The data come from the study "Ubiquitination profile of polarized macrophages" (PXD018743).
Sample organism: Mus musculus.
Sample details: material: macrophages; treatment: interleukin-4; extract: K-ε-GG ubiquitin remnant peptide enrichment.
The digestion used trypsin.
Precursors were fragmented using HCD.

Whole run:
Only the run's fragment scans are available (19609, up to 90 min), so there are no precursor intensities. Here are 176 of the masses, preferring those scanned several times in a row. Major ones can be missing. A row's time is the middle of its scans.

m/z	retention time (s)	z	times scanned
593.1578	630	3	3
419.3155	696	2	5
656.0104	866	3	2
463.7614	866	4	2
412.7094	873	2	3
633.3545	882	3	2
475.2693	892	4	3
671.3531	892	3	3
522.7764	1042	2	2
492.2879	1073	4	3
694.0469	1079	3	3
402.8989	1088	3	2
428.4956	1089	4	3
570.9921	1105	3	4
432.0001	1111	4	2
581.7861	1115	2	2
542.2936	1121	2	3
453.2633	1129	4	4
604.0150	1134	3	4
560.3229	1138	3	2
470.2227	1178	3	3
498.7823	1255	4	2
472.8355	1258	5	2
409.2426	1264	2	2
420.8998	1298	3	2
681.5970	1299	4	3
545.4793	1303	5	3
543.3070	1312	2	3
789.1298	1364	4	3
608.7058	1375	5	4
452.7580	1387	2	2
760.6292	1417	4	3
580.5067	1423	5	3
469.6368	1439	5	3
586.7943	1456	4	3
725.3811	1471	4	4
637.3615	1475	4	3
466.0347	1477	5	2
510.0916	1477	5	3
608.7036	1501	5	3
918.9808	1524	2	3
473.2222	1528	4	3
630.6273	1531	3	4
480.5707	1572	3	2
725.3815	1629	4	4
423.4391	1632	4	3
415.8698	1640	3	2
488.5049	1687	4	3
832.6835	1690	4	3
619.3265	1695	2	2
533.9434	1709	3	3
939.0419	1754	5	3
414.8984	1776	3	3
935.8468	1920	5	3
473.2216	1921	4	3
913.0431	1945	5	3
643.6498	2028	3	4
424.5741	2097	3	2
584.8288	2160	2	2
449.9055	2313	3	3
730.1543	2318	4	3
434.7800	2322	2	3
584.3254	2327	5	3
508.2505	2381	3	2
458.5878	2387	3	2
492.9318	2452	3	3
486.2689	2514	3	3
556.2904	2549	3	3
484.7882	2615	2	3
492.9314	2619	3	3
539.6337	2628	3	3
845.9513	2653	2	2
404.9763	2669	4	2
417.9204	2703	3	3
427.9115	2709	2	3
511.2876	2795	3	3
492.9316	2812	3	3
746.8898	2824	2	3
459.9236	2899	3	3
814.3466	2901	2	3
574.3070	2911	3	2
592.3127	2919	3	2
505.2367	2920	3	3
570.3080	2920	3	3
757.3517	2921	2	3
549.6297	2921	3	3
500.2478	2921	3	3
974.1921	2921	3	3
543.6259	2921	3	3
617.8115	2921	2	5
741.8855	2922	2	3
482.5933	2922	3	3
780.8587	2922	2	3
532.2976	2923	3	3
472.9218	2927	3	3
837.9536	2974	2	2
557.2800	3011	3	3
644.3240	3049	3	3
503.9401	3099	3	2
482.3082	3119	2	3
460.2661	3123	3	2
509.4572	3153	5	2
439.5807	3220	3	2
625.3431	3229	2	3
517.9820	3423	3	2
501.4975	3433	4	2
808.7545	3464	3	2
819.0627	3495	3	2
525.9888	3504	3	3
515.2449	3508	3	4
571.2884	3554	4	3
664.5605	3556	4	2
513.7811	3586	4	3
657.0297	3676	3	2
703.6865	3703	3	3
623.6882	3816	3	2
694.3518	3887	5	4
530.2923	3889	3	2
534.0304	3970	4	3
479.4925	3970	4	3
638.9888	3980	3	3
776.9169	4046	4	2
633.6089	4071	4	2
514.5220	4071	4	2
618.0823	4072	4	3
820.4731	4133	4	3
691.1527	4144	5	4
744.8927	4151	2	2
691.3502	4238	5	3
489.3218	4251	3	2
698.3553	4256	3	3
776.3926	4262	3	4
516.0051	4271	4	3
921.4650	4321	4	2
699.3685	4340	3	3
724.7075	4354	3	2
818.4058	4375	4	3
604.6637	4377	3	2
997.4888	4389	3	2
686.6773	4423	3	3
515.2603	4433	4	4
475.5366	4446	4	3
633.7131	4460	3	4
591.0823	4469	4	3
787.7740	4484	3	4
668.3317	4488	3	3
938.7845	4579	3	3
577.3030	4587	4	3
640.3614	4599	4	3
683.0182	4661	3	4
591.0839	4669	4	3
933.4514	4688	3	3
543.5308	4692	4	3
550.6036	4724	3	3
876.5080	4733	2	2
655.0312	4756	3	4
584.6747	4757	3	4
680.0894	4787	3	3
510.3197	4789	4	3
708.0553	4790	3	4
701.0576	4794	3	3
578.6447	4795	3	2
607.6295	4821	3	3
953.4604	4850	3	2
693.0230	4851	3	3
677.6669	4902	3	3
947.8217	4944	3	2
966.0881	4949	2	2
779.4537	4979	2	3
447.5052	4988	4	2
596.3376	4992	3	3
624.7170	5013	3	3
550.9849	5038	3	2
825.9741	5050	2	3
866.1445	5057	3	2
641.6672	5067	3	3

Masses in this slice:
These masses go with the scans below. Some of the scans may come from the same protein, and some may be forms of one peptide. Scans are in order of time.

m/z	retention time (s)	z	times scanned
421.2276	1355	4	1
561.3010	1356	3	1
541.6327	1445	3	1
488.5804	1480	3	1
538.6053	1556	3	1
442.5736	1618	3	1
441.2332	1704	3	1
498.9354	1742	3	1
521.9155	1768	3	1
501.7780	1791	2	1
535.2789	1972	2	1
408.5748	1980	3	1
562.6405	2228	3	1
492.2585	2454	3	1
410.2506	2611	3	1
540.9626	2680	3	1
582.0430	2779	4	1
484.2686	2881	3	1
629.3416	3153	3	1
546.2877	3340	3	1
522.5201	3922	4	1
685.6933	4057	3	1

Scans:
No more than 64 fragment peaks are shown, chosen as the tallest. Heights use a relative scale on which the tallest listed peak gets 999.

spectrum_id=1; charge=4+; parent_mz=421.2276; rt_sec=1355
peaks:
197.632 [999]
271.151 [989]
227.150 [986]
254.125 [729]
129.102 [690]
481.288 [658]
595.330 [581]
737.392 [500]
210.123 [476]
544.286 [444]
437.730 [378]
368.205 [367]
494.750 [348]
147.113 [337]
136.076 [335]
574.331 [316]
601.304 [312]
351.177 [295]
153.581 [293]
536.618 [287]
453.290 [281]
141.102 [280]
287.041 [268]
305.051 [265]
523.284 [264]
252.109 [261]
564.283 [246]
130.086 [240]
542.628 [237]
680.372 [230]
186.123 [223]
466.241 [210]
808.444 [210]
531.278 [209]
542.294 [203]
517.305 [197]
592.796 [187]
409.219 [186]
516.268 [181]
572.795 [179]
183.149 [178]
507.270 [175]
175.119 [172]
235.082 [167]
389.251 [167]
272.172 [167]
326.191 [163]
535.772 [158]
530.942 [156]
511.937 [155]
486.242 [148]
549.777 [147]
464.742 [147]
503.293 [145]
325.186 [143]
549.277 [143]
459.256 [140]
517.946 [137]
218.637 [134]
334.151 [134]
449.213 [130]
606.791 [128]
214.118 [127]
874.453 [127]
Assigned peaks:
b2 271.151
b2-17 254.125
y1-18 129.102
b4 481.288
b5 595.330
y5 737.392
y8^2+ 544.286
y6^2+ 437.730
b3 368.205
y7^2+ 494.750
y1 147.113
Y immonium 136.076
y4 574.331
y9^2+ 601.304
b3-17 351.177
a4 453.290
y12^3+ 523.284
int(NH) 252.109
y1-17 130.086
int(NV-28) 186.123
b7 808.444
y9-17^2+ 592.796
y2 389.251
y8-17^2+ 535.772
y7-17^2+ 486.242
b8-17^2+ 464.742
y3 503.293
int(PIN) 325.186
int(NV) 214.118
y6 874.453
Putative IDs:
  NRPINVNHYANK(+114.04)K | 99%

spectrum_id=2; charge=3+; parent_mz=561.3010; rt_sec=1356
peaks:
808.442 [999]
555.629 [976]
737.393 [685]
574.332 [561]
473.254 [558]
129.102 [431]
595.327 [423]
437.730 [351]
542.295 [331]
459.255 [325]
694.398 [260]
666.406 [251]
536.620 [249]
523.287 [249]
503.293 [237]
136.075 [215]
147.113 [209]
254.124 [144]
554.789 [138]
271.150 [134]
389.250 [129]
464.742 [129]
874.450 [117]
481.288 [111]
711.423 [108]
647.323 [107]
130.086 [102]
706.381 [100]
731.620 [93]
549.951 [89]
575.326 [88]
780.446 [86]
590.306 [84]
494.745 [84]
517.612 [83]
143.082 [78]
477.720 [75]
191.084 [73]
The same neutral mass as scan 1, in a different charge state and at about the same time. Shared peaks include that scan's y2, y3, y4, y5, y6, y6^2+, y7^2+ and y12^3+.
Assigned peaks:
b7 808.442
prec-17^3+ 555.629
y5 737.393
y4 574.332
b8^2+ 473.254
y1-18 129.102
b5 595.327
y6^2+ 437.730
b6 694.398
a6 666.406
y12^3+ 523.287
y3 503.293
Y immonium 136.075
y1 147.113
b2-17 254.124
b9^2+ 554.789
b2 271.150
y2 389.250
b8-17^2+ 464.742
y6 874.450
b4 481.288
b11^2+ 647.323
y1-17 130.086
y11^2+ 706.381
a7 780.446
b10^2+ 590.306
y7^2+ 494.745
Putative IDs:
  NRPINVNHYANK(+114.04)K | 99%

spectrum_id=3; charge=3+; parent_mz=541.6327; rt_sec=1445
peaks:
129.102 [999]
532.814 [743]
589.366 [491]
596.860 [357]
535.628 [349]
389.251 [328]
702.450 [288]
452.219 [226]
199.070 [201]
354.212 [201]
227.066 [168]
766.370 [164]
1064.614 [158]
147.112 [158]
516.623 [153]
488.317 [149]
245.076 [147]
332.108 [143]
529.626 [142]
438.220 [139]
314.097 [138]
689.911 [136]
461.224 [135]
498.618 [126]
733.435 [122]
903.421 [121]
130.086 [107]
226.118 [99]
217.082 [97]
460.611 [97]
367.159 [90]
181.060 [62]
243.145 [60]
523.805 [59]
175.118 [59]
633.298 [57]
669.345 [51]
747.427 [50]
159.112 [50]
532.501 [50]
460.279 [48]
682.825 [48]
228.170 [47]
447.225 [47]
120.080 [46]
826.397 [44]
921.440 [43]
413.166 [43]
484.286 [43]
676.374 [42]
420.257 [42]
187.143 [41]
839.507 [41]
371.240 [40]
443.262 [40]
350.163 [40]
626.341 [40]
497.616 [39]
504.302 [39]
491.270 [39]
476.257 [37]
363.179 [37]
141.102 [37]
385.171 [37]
Assigned peaks:
y1-18 129.102
y9^2+ 532.814
y4 589.366
y10^2+ 596.860
prec-18^3+ 535.628
y2 389.251
y5 702.450
b9-18^2+ 452.219
int(KPGA) 354.212
b2-18 227.066
b8-18 766.370
y9 1064.614
y1 147.112
y3 488.317
b2 245.076
b3 332.108
b3-18 314.097
y12^2+ 689.911
b9^2+ 461.224
y13^3+ 498.618
b9-18 903.421
y1-17 130.086
int(PGA) 226.118
a2 217.082
y9-18^2+ 523.805
y13^2+ 747.427
y12^3+ 460.279
int(VK) 228.170
b9 921.440
b4-18 413.166
y8^2+ 484.286
y6^2+ 420.257
y6 839.507
y2-18 371.240
int(TVK(+114.04)) 443.262
int(PGAHL) 476.257
int(PGAH) 363.179
Putative IDs:
  EDSVKPGAHLTVK(+114.04)K | 99%

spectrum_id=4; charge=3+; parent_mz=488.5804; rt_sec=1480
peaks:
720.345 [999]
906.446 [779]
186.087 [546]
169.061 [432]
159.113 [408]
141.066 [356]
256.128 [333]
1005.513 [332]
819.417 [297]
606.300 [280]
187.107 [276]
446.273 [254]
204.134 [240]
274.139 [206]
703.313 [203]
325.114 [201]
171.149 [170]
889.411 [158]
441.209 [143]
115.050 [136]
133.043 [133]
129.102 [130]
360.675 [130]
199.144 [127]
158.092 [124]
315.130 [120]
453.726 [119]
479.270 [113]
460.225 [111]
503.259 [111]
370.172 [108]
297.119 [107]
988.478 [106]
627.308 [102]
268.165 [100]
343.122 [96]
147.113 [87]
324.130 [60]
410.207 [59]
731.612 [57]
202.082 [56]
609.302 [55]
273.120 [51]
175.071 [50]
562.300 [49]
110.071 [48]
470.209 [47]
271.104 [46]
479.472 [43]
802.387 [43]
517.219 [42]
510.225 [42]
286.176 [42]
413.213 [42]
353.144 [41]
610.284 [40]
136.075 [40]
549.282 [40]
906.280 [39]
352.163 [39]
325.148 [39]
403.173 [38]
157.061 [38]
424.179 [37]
Assigned peaks:
y5 720.345
y7 906.446
b2 186.087
b2-17 169.061
int(SSV-18) 256.128
y8 1005.513
y6 819.417
y4 606.300
y2-17 187.107
y3 446.273
y2 204.134
int(SSV) 274.139
y5-17 703.313
int(VV-28) 171.149
y7-17 889.411
b5-18 441.209
C(cam) immonium 133.043
y1-18 129.102
y5^2+ 360.675
int(VV) 199.144
a2 158.092
y7^2+ 453.726
y8^2+ 503.259
y8-17 988.478
b7-18 627.308
int(SVV-18) 268.165
b4-17 343.122
y1 147.113
y6^2+ 410.207
int(NS) 202.082
b3 273.120
int(SS) 175.071
y6-17 802.387
int(NC(+57.02)K(+114.04)) 517.219
int(SVV) 286.176
y5-17^2+ 352.163
int(C(+57.02)K(+114.04)) 403.173
int(SS-18) 157.061
Putative IDs:
  ANSSVVSVNC(+57.02)K(+114.04)GK | 99%

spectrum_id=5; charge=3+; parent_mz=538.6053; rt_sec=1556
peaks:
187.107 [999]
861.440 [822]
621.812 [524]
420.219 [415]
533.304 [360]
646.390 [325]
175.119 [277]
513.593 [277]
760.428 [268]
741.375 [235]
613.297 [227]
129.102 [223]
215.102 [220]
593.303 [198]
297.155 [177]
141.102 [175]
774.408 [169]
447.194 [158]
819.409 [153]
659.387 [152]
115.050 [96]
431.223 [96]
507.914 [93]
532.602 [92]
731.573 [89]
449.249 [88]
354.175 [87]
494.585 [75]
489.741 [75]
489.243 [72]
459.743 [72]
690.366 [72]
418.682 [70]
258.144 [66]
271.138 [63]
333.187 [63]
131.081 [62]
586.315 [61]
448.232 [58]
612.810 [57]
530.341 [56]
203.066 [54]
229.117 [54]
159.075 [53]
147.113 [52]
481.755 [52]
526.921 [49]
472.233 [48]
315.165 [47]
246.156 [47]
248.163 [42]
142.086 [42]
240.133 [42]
Assigned peaks:
y12^2+ 621.812
y4 420.219
y5 533.304
y6 646.390
y1 175.119
y7 760.428
y12-17^2+ 613.297
y11^2+ 593.303
prec-18^3+ 532.602
y8^2+ 449.249
b2-18 354.175
b7-18^2+ 418.682
y3 333.187
y12-18^2+ 612.810
Putative IDs:
  EK(+114.04)GSSNHNLLSASR | 99%

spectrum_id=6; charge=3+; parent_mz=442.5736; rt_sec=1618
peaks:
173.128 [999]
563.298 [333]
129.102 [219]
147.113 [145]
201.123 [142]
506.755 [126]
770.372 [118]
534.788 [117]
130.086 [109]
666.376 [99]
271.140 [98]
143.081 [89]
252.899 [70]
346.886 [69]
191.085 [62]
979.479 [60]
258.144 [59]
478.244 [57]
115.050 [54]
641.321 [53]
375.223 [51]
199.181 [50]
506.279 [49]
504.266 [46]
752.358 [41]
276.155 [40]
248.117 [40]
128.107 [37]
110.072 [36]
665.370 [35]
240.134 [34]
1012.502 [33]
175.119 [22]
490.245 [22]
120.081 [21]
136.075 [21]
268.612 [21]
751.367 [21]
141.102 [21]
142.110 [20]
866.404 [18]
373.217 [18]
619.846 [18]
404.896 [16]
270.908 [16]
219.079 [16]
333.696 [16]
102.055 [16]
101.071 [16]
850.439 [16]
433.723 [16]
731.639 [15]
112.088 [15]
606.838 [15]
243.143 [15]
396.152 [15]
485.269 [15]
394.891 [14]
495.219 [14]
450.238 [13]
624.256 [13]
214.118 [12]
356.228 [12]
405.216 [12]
Assigned peaks:
a2 173.128
y8^2+ 563.298
y1-18 129.102
y1 147.113
b2 201.123
y7^2+ 506.755
y6 770.372
y1-17 130.086
y2-18 258.144
y5 641.321
y3 375.223
y4 504.266
y6-18 752.358
y2 276.155
H immonium 110.072
y7 1012.502
y9^2+ 619.846
E immonium 102.055
int(EHE) 396.152
int(LK(+114.04)E) 485.269
int(EHEV) 495.219
int(LK(+114.04)) 356.228
Putative IDs:
  SLLK(+114.04)EHEVEK | 99%

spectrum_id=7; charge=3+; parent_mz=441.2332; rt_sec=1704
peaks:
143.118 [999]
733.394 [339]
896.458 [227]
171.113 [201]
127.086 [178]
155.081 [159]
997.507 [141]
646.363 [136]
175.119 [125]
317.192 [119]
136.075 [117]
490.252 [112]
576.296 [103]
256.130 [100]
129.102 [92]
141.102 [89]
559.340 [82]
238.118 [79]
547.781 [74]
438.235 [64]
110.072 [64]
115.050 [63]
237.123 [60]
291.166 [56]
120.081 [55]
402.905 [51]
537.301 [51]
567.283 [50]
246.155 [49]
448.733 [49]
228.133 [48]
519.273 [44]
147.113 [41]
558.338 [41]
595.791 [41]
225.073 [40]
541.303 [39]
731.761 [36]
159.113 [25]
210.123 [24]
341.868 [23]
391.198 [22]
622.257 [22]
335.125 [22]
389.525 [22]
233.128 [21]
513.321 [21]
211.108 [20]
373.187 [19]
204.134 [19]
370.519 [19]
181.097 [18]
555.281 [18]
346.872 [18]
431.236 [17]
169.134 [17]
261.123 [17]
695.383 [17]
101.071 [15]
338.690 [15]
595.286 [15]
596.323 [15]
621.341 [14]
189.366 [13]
Assigned peaks:
a2 143.118
y6 733.394
y7 896.458
b2 171.113
int(GP-28) 127.086
int(GP) 155.081
y8 997.507
y5 646.363
y1 175.119
y3 317.192
Y immonium 136.075
y8-18^2+ 490.252
y10^2+ 576.296
int(GPT) 256.130
int(GPT-18) 238.118
y9^2+ 547.781
y10-18^2+ 567.283
y2 246.155
y7^2+ 448.733
b3 228.133
b3-18 210.123
Putative IDs:
  GIGPTYSSK(+114.04)AAR | 99%

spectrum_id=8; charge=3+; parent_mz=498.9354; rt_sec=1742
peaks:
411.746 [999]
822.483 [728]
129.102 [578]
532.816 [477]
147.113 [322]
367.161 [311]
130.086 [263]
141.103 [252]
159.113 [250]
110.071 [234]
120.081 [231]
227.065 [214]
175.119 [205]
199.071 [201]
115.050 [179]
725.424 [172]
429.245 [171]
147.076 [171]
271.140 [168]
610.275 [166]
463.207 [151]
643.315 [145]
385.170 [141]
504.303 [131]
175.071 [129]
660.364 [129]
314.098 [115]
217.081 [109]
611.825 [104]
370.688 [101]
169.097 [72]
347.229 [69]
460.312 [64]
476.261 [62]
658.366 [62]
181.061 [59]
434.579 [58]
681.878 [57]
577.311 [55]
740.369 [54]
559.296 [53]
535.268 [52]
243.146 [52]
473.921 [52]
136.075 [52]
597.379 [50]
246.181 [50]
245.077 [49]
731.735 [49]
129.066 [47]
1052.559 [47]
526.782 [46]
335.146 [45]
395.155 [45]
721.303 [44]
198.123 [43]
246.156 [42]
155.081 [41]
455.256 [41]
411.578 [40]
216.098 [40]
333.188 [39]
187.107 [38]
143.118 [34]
Relative to scan 3, this peptide measures about 128.09 Da lighter. Shared peaks include that scan's b2 and y1. Shifted by that mass, divided by the ion's charge: scan 3's y10^2+ to 532.816 (y9^2+ here).
Assigned peaks:
y8^2+ 411.746
y8 822.483
y1-18 129.102
y9^2+ 532.816
y1 147.113
y1-17 130.086
int(SV-28) 159.113
H immonium 110.071
b2-18 227.065
y7 725.424
int(SVK(+114.04)) 429.245
b3-18 314.098
a2 217.081
int(SV-18) 169.097
y3 347.229
y4 460.312
int(PGAHL) 476.261
int(PGAHLT) 577.311
y2 246.181
b2 245.077
int(GA) 129.066
int(PG) 155.081
int(SV) 187.107
Putative IDs:
  EDSVK(+114.04)PGAHLTVK | 99%

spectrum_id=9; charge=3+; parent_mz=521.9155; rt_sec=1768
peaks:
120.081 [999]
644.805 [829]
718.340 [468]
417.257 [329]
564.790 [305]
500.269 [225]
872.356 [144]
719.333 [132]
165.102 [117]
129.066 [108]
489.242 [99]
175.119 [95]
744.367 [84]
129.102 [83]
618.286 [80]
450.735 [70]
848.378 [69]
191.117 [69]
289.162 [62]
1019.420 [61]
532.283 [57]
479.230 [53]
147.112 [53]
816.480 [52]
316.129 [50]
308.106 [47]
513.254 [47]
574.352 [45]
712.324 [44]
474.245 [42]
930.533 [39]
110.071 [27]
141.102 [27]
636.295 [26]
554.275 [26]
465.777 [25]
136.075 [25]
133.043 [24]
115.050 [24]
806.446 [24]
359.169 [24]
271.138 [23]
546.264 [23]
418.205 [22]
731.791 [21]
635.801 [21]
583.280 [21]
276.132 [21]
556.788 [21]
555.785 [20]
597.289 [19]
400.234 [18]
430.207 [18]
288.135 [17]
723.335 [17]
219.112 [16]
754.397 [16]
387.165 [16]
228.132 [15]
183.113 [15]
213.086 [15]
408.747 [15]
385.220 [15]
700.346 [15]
Assigned peaks:
F immonium 120.081
y9^2+ 644.805
y10^2+ 718.340
y2 417.257
y8^2+ 564.790
y7^2+ 500.269
b2 129.066
y1 175.119
y5 744.367
y6^2+ 450.735
int(AF-28) 191.117
y3 532.283
y10^3+ 479.230
int(FC(+57.02)) 308.106
y9-17^2+ 636.295
C(cam) immonium 133.043
y9-18^2+ 635.801
b3 276.132
y8-18^2+ 555.785
y2-17 400.234
y9^3+ 430.207
int(AF) 219.112
int(PD) 213.086
int(EVR) 385.220
Putative IDs:
  GAFC(+57.02)EVRPDDK(+114.04)R | 99%

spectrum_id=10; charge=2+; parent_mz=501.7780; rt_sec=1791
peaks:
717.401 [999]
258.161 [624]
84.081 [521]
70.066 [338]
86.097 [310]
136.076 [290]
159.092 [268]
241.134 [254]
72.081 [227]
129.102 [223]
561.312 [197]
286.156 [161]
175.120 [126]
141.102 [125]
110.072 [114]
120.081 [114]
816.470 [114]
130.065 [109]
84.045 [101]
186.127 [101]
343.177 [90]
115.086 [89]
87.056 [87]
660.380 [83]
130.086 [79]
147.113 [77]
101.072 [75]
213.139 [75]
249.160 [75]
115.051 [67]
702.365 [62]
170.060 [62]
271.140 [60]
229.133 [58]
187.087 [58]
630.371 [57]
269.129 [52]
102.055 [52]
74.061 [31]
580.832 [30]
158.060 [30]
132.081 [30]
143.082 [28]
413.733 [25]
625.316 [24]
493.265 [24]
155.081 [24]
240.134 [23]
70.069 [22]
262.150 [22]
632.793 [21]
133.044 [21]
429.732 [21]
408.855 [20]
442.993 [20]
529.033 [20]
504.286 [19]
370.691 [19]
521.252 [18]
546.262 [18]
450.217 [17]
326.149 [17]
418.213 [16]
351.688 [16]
Assigned peaks:
y6 717.401
a2 258.161
W immonium 159.092
V immonium 72.081
y4 561.312
b2 286.156
y1 175.120
y7 816.470
b3 343.177
y5 660.380
prec-17^2+ 493.265
y2 262.150
y3 504.286
Putative IDs:
  WVGVGK(+114.04)SR | 99%

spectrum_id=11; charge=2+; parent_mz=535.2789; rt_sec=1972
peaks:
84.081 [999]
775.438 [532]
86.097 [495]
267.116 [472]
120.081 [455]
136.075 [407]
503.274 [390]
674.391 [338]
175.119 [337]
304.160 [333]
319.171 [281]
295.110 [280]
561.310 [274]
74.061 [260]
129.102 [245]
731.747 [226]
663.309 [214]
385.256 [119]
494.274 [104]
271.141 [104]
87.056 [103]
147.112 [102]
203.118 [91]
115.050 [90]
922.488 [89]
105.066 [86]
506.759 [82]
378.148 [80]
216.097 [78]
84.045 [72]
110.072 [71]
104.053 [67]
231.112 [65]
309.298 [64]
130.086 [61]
Assigned peaks:
y6 775.438
L/I immonium 86.097
a2 267.116
F immonium 120.081
prec-64^2+ 503.274
y5 674.391
y1 175.119
y3 319.171
b2 295.110
y4 561.310
T immonium 74.061
b3-18 378.148
M immonium 104.053
b2-64 231.112
Putative IDs:
  M(+15.99)FTLK(+114.04)GSR | 99%

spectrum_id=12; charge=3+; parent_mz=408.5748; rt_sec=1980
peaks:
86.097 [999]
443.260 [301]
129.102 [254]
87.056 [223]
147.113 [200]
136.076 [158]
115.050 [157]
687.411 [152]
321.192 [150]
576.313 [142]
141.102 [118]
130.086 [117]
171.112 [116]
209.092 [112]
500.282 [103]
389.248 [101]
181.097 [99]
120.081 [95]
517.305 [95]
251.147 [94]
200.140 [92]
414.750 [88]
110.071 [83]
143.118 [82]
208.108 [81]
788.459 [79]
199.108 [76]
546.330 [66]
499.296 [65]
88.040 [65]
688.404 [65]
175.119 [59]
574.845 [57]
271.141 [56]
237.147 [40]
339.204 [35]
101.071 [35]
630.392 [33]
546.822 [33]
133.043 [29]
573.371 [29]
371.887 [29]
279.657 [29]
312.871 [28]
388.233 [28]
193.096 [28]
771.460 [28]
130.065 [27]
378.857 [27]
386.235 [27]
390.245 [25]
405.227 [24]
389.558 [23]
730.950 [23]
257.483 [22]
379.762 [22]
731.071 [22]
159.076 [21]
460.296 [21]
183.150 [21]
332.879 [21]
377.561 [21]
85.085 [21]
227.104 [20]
Assigned peaks:
L/I immonium 86.097
y7^2+ 443.260
y1-18 129.102
y1 147.113
y5 687.411
b3-18 321.192
b6-18 576.313
y1-17 130.086
int(GL) 171.112
b2-17 209.092
y3-17 500.282
y2 389.248
int(PT-18) 181.097
y3 517.305
int(GL-28) 143.118
b2-18 208.108
y6 788.459
int(PT) 199.108
y3-18 499.296
b3 339.204
a1 101.071
y4 630.392
int(TG) 159.076
Putative IDs:
  QPLPTGLQK(+114.04)K | 99%

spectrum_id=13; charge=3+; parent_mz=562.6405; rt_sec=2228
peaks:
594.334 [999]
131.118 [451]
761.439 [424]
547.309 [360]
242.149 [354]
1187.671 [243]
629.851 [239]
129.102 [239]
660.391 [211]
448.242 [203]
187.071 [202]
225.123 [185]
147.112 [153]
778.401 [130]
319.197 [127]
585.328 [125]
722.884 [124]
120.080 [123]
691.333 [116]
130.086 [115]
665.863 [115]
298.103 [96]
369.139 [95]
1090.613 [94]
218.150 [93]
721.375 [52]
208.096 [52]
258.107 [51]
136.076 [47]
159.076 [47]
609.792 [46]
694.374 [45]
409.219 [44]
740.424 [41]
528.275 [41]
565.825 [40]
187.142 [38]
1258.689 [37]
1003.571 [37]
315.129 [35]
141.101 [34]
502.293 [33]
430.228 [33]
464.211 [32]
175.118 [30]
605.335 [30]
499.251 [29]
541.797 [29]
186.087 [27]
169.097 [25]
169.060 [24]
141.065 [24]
Assigned peaks:
y10^2+ 594.334
y7 761.439
y5 547.309
b2 242.149
y10 1187.671
y11^2+ 629.851
y1-18 129.102
y6 660.391
y4 448.242
int(GE) 187.071
b2-17 225.123
y1 147.112
y14-17^2+ 778.401
y3 319.197
y10-18^2+ 585.328
y13^2+ 722.884
y1-17 130.086
y9 1090.613
y2 218.150
int(GEA) 258.107
int(GE-28) 159.076
y12^2+ 694.374
int(PSK(+114.04)TLV) 740.424
int(PSK(+114.04)T) 528.275
y11 1258.689
y8 1003.571
int(QGE) 315.129
int(AP-28) 141.101
y8^2+ 502.293
y4-18 430.228
b5 499.251
int(QG) 186.087
int(AP) 169.097
int(GE-18) 169.060
Putative IDs:
  LQGEAPSK(+114.04)TLVETAK | 99%

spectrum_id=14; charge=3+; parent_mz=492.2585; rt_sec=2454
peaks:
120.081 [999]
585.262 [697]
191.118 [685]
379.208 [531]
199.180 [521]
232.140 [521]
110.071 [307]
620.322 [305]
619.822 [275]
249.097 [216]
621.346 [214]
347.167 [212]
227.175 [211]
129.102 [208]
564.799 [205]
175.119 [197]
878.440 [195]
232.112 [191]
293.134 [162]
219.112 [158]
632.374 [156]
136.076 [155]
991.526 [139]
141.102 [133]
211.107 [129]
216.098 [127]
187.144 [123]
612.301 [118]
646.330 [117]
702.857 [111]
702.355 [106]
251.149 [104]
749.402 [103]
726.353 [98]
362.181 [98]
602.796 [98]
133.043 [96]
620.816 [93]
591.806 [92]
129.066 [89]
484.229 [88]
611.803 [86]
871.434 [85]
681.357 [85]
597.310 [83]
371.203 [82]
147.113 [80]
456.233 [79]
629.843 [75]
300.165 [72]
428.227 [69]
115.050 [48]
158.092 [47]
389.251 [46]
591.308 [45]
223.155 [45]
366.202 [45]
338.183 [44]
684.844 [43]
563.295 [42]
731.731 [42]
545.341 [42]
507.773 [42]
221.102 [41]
Assigned peaks:
F immonium 120.081
a2 191.118
y3 379.208
y2 232.140
H immonium 110.071
y9-17^2+ 620.322
y9-18^2+ 619.822
y4 621.346
b3 347.167
y8^2+ 564.799
y1 175.119
y6 878.440
b2 219.112
y7 991.526
y10^2+ 13C 702.857
y10^2+ 702.355
int(HL) 251.149
y5 749.402
b6 726.353
y3-17 362.181
b4 484.229
b5 597.310
int(QK(+114.04)) 371.203
a4 456.233
y1-17 158.092
int(HL-28) 223.155
Putative IDs:
  AFQHLEQK(+114.04)FGR | 99%

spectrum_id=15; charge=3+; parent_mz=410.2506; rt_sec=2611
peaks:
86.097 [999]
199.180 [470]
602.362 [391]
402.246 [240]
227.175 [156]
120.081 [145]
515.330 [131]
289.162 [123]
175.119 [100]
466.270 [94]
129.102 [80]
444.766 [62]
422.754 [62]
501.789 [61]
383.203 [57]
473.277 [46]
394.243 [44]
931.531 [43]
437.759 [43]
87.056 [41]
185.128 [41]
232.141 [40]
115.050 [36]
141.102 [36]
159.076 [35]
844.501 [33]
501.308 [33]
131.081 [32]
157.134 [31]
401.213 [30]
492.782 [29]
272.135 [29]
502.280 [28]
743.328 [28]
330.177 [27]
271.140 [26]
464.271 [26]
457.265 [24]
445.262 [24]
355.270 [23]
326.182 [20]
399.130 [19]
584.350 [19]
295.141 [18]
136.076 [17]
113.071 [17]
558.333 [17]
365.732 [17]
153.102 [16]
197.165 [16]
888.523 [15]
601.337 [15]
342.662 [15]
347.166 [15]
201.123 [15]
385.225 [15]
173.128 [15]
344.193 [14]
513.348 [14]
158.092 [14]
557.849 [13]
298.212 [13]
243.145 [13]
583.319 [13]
Assigned peaks:
L/I immonium 86.097
a2 199.180
y5 602.362
y3 402.246
b2 227.175
y4 515.330
y2 289.162
y1 175.119
y7^2+ 466.270
y6^2+ 422.754
y8^2+ 501.789
int(ASK(+114.04)-18) 383.203
y7 931.531
N immonium 87.056
int(LA) 185.128
int(AS) 159.076
y6 844.501
int(AS-28) 131.081
int(LA-28) 157.134
int(ASK(+114.04)) 401.213
y8-18^2+ 492.782
y2-17 272.135
int(SK(+114.04)) 330.177
y7-18^2+ 457.265
y5-18 584.350
y9^2+ 558.333
int(SL) 201.123
int(SL-28) 173.128
y1-17 158.092
b3 298.212
Putative IDs:
  LLASK(+114.04)SLLNR | 99%

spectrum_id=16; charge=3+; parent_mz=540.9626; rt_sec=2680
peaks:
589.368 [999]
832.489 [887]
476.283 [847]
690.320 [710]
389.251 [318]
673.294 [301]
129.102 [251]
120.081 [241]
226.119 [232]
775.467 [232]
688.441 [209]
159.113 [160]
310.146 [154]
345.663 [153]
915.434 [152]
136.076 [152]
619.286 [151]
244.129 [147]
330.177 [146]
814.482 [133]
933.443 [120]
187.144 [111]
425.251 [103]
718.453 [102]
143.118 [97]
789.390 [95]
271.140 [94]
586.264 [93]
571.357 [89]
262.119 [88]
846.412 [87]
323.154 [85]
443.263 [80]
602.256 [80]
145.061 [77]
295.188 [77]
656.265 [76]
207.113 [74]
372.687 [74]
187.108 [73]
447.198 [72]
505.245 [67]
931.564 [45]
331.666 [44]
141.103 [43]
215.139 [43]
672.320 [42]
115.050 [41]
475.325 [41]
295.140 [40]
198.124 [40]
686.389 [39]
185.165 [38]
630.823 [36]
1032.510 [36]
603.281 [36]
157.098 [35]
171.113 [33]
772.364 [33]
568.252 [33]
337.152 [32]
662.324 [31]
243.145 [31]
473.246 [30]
Assigned peaks:
y4 589.368
y7 832.489
y3 476.283
b6 690.320
y2 389.251
b6-17 673.294
y1-18 129.102
F immonium 120.081
b2-18 226.119
y6 775.467
y5 688.441
int(SV-28) 159.113
b5^2+ 310.146
b6^2+ 345.663
b9-18 915.434
b5 619.286
b2 244.129
a3 330.177
y7-18 814.482
b9 933.443
int(LSK(+114.04)-18) 425.251
int(AV-28) 143.118
b7 789.390
y4-18 571.357
int(NF) 262.119
b8 846.412
int(LSK(+114.04)) 443.263
b5-17 602.256
int(GS) 145.061
y4^2+ 295.188
int(SV) 187.108
int(NFNA) 447.198
b4 505.245
y8 931.564
b10 1032.510
int(VG) 157.098
int(AV) 171.113
b7-17 772.364
b6-17^2+ 337.152
a6 662.324
int(KN) 243.145
Putative IDs:
  DKNFNAVGSVLSK(+114.04)K | 95%

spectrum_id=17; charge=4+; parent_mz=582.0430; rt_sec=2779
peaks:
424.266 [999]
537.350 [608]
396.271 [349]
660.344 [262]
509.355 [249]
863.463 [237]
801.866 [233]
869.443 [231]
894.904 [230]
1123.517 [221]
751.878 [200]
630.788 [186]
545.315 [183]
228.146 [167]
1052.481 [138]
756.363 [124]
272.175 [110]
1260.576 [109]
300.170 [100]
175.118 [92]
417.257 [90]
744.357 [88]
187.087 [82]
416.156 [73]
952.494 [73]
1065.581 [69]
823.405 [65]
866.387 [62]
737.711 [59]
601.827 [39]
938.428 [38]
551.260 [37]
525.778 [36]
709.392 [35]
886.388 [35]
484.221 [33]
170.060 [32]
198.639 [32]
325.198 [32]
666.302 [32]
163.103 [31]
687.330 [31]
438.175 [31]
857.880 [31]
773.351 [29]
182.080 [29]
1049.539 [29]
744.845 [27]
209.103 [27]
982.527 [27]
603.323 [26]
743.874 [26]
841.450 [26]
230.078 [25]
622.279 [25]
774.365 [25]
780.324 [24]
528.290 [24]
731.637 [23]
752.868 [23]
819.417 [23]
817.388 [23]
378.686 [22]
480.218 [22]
Assigned peaks:
b4 424.266
b5 537.350
a4 396.271
y4 660.344
a5 509.355
y12^2+ 801.866
y13^2+ 894.904
y8 1123.517
b13^2+ 751.878
y9^2+ 630.788
y3 545.315
b2 228.146
y7 1052.481
int(IW-28) 272.175
y9 1260.576
int(IW) 300.170
y1 175.118
y2 417.257
y11^2+ 744.357
int(WDN) 416.156
b8 952.494
b9 1065.581
y5 823.405
b10^2+ 601.827
y6 938.428
y13-17^2+ 886.388
b3 325.198
b3^2+ 163.103
y10^2+ 687.330
int(HAND) 438.175
int(HA) 209.103
int(DN) 230.078
y9-17^2+ 622.279
y3-17 528.290
int(DNIH) 480.218
Putative IDs:
  RAPVIWDNIHANDYDQK(+114.04)R | 99%

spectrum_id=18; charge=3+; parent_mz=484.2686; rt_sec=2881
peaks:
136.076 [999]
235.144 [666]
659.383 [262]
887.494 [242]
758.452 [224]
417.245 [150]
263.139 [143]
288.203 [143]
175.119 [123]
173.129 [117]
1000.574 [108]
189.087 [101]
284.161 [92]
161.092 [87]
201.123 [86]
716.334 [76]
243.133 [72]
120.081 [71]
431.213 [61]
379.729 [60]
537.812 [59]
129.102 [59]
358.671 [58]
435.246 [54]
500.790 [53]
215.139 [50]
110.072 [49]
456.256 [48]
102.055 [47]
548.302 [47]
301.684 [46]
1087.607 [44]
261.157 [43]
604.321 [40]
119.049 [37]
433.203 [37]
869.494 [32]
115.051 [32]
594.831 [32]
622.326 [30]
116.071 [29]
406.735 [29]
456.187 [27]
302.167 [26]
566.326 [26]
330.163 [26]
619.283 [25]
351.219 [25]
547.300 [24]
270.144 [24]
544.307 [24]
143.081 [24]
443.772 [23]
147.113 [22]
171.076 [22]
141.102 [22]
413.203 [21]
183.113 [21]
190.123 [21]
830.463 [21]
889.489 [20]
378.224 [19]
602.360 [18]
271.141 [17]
Assigned peaks:
Y immonium 136.076
a2 235.144
y4 659.383
y6 887.494
y5 758.452
y3 417.245
b2 263.139
y2 288.203
y1 175.119
int(VT-28) 173.129
y7 1000.574
int(TS) 189.087
int(TS-28) 161.092
int(VT) 201.123
int(LE) 243.133
int(TSLE) 431.213
y5^2+ 379.729
y6-18^2+ 435.246
y7^2+ 500.790
int(LE-28) 215.139
E immonium 102.055
y8 1087.607
b4-18 433.203
y9^2+ 594.831
y8^2+ 544.307
int(TS-18) 171.076
int(VT-18) 183.113
Putative IDs:
  YVTSLEVK(+114.04)ELR | 99%

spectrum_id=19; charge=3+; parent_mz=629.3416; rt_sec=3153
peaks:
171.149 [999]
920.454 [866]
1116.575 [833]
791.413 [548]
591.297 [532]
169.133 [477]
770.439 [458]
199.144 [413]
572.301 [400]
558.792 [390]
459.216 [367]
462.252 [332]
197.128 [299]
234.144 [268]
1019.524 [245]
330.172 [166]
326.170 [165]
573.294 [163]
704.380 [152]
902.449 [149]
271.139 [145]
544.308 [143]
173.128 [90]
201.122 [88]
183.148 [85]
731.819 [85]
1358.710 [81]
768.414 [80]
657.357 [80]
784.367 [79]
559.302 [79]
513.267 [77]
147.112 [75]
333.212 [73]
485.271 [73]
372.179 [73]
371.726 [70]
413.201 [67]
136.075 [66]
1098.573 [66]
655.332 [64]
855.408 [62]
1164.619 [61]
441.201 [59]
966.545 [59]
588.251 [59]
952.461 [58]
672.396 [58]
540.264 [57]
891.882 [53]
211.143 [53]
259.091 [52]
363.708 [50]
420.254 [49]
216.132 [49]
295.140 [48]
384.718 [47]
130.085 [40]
Assigned peaks:
a2 171.149
y8 920.454
y10 1116.575
y7 791.413
y5 591.297
int(PV-28) 169.133
b6 770.439
b2 199.144
int(SK(+114.04)EI) 572.301
y10^2+ 558.792
int(SK(+114.04)E) 459.216
y4 462.252
int(PV) 197.128
y2 234.144
y9 1019.524
int(PVE) 326.170
y6 704.380
y8-18 902.449
int(SI-28) 173.128
int(SI) 201.122
int(IP-28) 183.148
y12 1358.710
b5 657.357
y1 147.112
y3 333.212
int(K(+114.04)EI) 485.271
int(PVES) 413.201
y10-18 1098.573
int(PVESIE) 655.332
b10-18 1164.619
int(IP) 211.143
int(EE) 259.091
y2-18 216.132
y1-17 130.085
Putative IDs:
  VVSK(+114.04)EIPVESIEEVSK | 99%

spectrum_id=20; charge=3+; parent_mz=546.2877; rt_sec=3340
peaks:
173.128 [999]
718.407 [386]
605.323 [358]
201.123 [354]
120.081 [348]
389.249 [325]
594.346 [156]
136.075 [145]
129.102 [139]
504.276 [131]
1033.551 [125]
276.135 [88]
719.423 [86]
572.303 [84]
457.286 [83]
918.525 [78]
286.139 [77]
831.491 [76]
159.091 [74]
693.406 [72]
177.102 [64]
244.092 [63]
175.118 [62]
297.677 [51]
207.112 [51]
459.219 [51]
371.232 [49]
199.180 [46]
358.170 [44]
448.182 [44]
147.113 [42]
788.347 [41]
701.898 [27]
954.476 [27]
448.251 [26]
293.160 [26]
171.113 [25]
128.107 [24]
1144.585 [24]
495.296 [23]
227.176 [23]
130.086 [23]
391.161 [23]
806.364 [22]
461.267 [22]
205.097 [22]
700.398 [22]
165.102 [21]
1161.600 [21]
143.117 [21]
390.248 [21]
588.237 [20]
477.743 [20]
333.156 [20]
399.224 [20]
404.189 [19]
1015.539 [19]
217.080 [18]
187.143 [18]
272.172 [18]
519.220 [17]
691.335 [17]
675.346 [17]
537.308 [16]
Assigned peaks:
a2 173.128
y5 718.407
y4 605.323
b2 201.123
F immonium 120.081
y2 389.249
y1-18 129.102
y3 504.276
y8 1033.551
int(FQ) 276.135
y9-18^2+ 572.303
y7 918.525
y6 831.491
int(GF-28) 177.102
int(QD) 244.092
int(TDK(+114.04)) 459.219
int(IL-28) 199.180
int(DK(+114.04)) 358.170
int(GFQD) 448.182
y1 147.113
y9-17 1144.585
int(IL) 227.176
y1-17 130.086
int(FQD) 391.161
b8 806.364
int(GF) 205.097
y5-18 700.398
y9 1161.600
int(GFQ) 333.156
int(AGFQ) 404.189
y8-18 1015.539
int(TD) 217.080
Putative IDs:
  SLAGFQDSILTDK(+114.04)K | 99%

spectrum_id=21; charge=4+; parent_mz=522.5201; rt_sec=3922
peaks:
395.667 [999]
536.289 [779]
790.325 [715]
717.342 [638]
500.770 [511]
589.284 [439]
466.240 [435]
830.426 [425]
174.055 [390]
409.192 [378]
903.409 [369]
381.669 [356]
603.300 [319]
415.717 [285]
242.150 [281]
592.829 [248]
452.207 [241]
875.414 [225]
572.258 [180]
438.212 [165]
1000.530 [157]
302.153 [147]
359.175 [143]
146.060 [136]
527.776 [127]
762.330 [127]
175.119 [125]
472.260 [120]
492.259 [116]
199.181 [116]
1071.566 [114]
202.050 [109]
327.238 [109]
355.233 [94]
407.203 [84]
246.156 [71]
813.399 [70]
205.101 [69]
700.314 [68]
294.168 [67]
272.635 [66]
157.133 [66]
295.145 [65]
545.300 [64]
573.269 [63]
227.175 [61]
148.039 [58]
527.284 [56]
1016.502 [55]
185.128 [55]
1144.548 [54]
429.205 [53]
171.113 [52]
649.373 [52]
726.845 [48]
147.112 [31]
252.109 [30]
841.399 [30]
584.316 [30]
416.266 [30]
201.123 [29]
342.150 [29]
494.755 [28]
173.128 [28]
Assigned peaks:
b5^2+ 395.667
y10^2+ 536.289
b5 790.325
y6 717.342
y9^2+ 500.770
y4 466.240
y7 830.426
b3 409.192
b6 903.409
y5 603.300
y7^2+ 415.717
int(LAG) 242.150
y11^2+ 592.829
b6^2+ 452.207
a6 875.414
b4 572.258
y9 1000.530
y5^2+ 302.153
y6^2+ 359.175
y10-17^2+ 527.776
a5 762.330
y1 175.119
y8^2+ 472.260
y9-17^2+ 492.259
int(LL-28) 199.181
y10 1071.566
int(LLAG) 355.233
y7-17^2+ 407.203
y2 246.156
y7-17 813.399
b3^2+ 205.101
y6-17 700.314
b2 294.168
int(LA-28) 157.133
int(LL) 227.175
b7 1016.502
int(LA) 185.128
b9 1144.548
int(GI) 171.113
y12^2+ 649.373
int(NH) 252.109
y11-17^2+ 584.316
Putative IDs:
  RHDYW(+31.99)LLAGIINHGYAR | 90%

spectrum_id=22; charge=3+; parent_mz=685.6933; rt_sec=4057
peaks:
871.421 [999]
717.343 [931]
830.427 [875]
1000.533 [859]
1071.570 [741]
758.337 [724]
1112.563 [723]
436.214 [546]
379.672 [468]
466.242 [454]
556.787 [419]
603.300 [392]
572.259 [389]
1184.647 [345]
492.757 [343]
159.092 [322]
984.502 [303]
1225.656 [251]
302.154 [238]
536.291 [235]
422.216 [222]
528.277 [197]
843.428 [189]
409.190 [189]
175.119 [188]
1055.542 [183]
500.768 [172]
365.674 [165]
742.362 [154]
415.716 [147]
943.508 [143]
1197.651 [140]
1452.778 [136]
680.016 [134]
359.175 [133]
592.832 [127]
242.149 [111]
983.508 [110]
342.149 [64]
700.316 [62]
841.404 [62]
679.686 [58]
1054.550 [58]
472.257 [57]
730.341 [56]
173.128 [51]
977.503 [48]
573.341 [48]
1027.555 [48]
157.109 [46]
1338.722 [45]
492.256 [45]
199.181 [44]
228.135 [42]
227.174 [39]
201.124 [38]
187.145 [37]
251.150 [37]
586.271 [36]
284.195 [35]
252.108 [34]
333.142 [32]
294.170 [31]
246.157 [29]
Compared with scan 21, the neutral mass is about 31.99 Da lighter. Recurring here: that scan's y7, y7^2+, y8^2+, y9, y9^2+, y10, y10^2+ and y11^2+. Moved by the same mass, divided by the ion's charge: that scan's b5 to 758.337, b5^2+ to 379.672, b6 to 871.421, b6^2+ to 436.214, b7 to 984.502.
Assigned peaks:
b6 871.421
y6 717.343
y7 830.427
y9 1000.533
y10 1071.570
b5 758.337
b9 1112.563
b6^2+ 436.214
b5^2+ 379.672
y4 466.242
b9^2+ 556.787
y5 603.300
b4 572.259
y11 1184.647
b7^2+ 492.757
W immonium 159.092
b7 984.502
b10 1225.656
y5^2+ 302.154
y10^2+ 536.291
int(INHG) 422.216
b8^2+ 528.277
a6 843.428
b3 409.190
y1 175.119
b8 1055.542
y9^2+ 500.768
y7^2+ 415.716
y8 943.508
a10 1197.651
b12 1452.778
prec-17^3+ 680.016
y6^2+ 359.175
y11^2+ 592.832
int(LAG) 242.149
y9-17 983.508
y6-17 700.316
prec-18^3+ 679.686
y10-17 1054.550
y8^2+ 472.257
a5 730.341
y1-18 157.109
b11 1338.722
y9-17^2+ 492.256
int(LL-28) 199.181
int(IN) 228.135
int(LL) 227.174
y5-17 586.271
int(GII) 284.195
int(NH) 252.108
b2 294.170
y2 246.157
Putative IDs:
  RHDYWLLAGIINHGYAR | 99%

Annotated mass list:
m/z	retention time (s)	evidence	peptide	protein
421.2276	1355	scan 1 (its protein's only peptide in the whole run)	NRPINVNHYANK(+114.04)K	Ninj1 (rests on one peptide)
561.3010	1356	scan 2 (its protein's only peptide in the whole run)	NRPINVNHYANK(+114.04)K	Ninj1 (rests on one peptide)
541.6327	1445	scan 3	EDSVKPGAHLTVK(+114.04)K	Hnrnpa3
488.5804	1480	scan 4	ANSSVVSVNC(+57.02)K(+114.04)GK	Oga
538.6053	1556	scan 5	EK(+114.04)GSSNHNLLSASR	Cog7
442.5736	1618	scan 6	SLLK(+114.04)EHEVEK	Vps33a
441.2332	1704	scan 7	GIGPTYSSK(+114.04)AAR	Adss1
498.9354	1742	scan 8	EDSVK(+114.04)PGAHLTVK	Hnrnpa3
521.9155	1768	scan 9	GAFC(+57.02)EVRPDDK(+114.04)R	Oga
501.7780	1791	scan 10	WVGVGK(+114.04)SR	Adss1
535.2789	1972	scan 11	M(+15.99)FTLK(+114.04)GSR	Vps33a
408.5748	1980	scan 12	QPLPTGLQK(+114.04)K	Vps33a
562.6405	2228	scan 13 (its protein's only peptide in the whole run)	LQGEAPSK(+114.04)TLVETAK	Prelid1 (rests on one peptide)
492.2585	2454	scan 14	AFQHLEQK(+114.04)FGR	Tspyl1
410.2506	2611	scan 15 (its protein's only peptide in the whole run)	LLASK(+114.04)SLLNR	Ssr2 (rests on one peptide)
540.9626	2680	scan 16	DKNFNAVGSVLSK(+114.04)K	Vps33a
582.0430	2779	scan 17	RAPVIWDNIHANDYDQK(+114.04)R	Oga
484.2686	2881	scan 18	YVTSLEVK(+114.04)ELR	Tspyl1
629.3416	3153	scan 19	VVSK(+114.04)EIPVESIEEVSK	Oga
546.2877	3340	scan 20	SLAGFQDSILTDK(+114.04)K	Cog7
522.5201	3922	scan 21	RHDYW(+31.99)LLAGIINHGYAR	Chd4
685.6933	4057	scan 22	RHDYWLLAGIINHGYAR	Chd4

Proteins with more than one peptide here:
- Scans 3 and 8: 2 peptides of Heterogeneous nuclear ribonucleoprotein A3 (Hnrnpa3, Q8BG05). These scans cover residues 114-127 of its 379 residues.
- Scans 4, 9, 17 and 19: 4 peptides of Protein O-GlcNAcase (Oga, Q9EQQ9). These scans cover residues 254-269, 273-290, 587-599 and 875-886 of its 916 residues.
- Scans 5 and 20: 2 peptides of Conserved oligomeric Golgi complex subunit 7 (Cog7, Q3UM29). These scans cover residues 509-522 and 555-568 of its 770 residues.
- Scans 6, 11, 12 and 16: 4 peptides of Vacuolar protein sorting-associated protein 33A (Vps33a, Q9D2N9). These scans cover residues 53-70, 303-316 and 529-538 of its 598 residues.
- Scans 7 and 10: 2 peptides of Adenylosuccinate synthetase isozyme 1 (Adss1, P28650). These scans cover residues 166-177 and 443-450 of its 457 residues.
- Scans 14 and 18: 2 peptides of Testis-specific Y-encoded-like protein 1 (Tspyl1, O88852). These scans cover residues 191-201 and 245-255 of its 379 residues.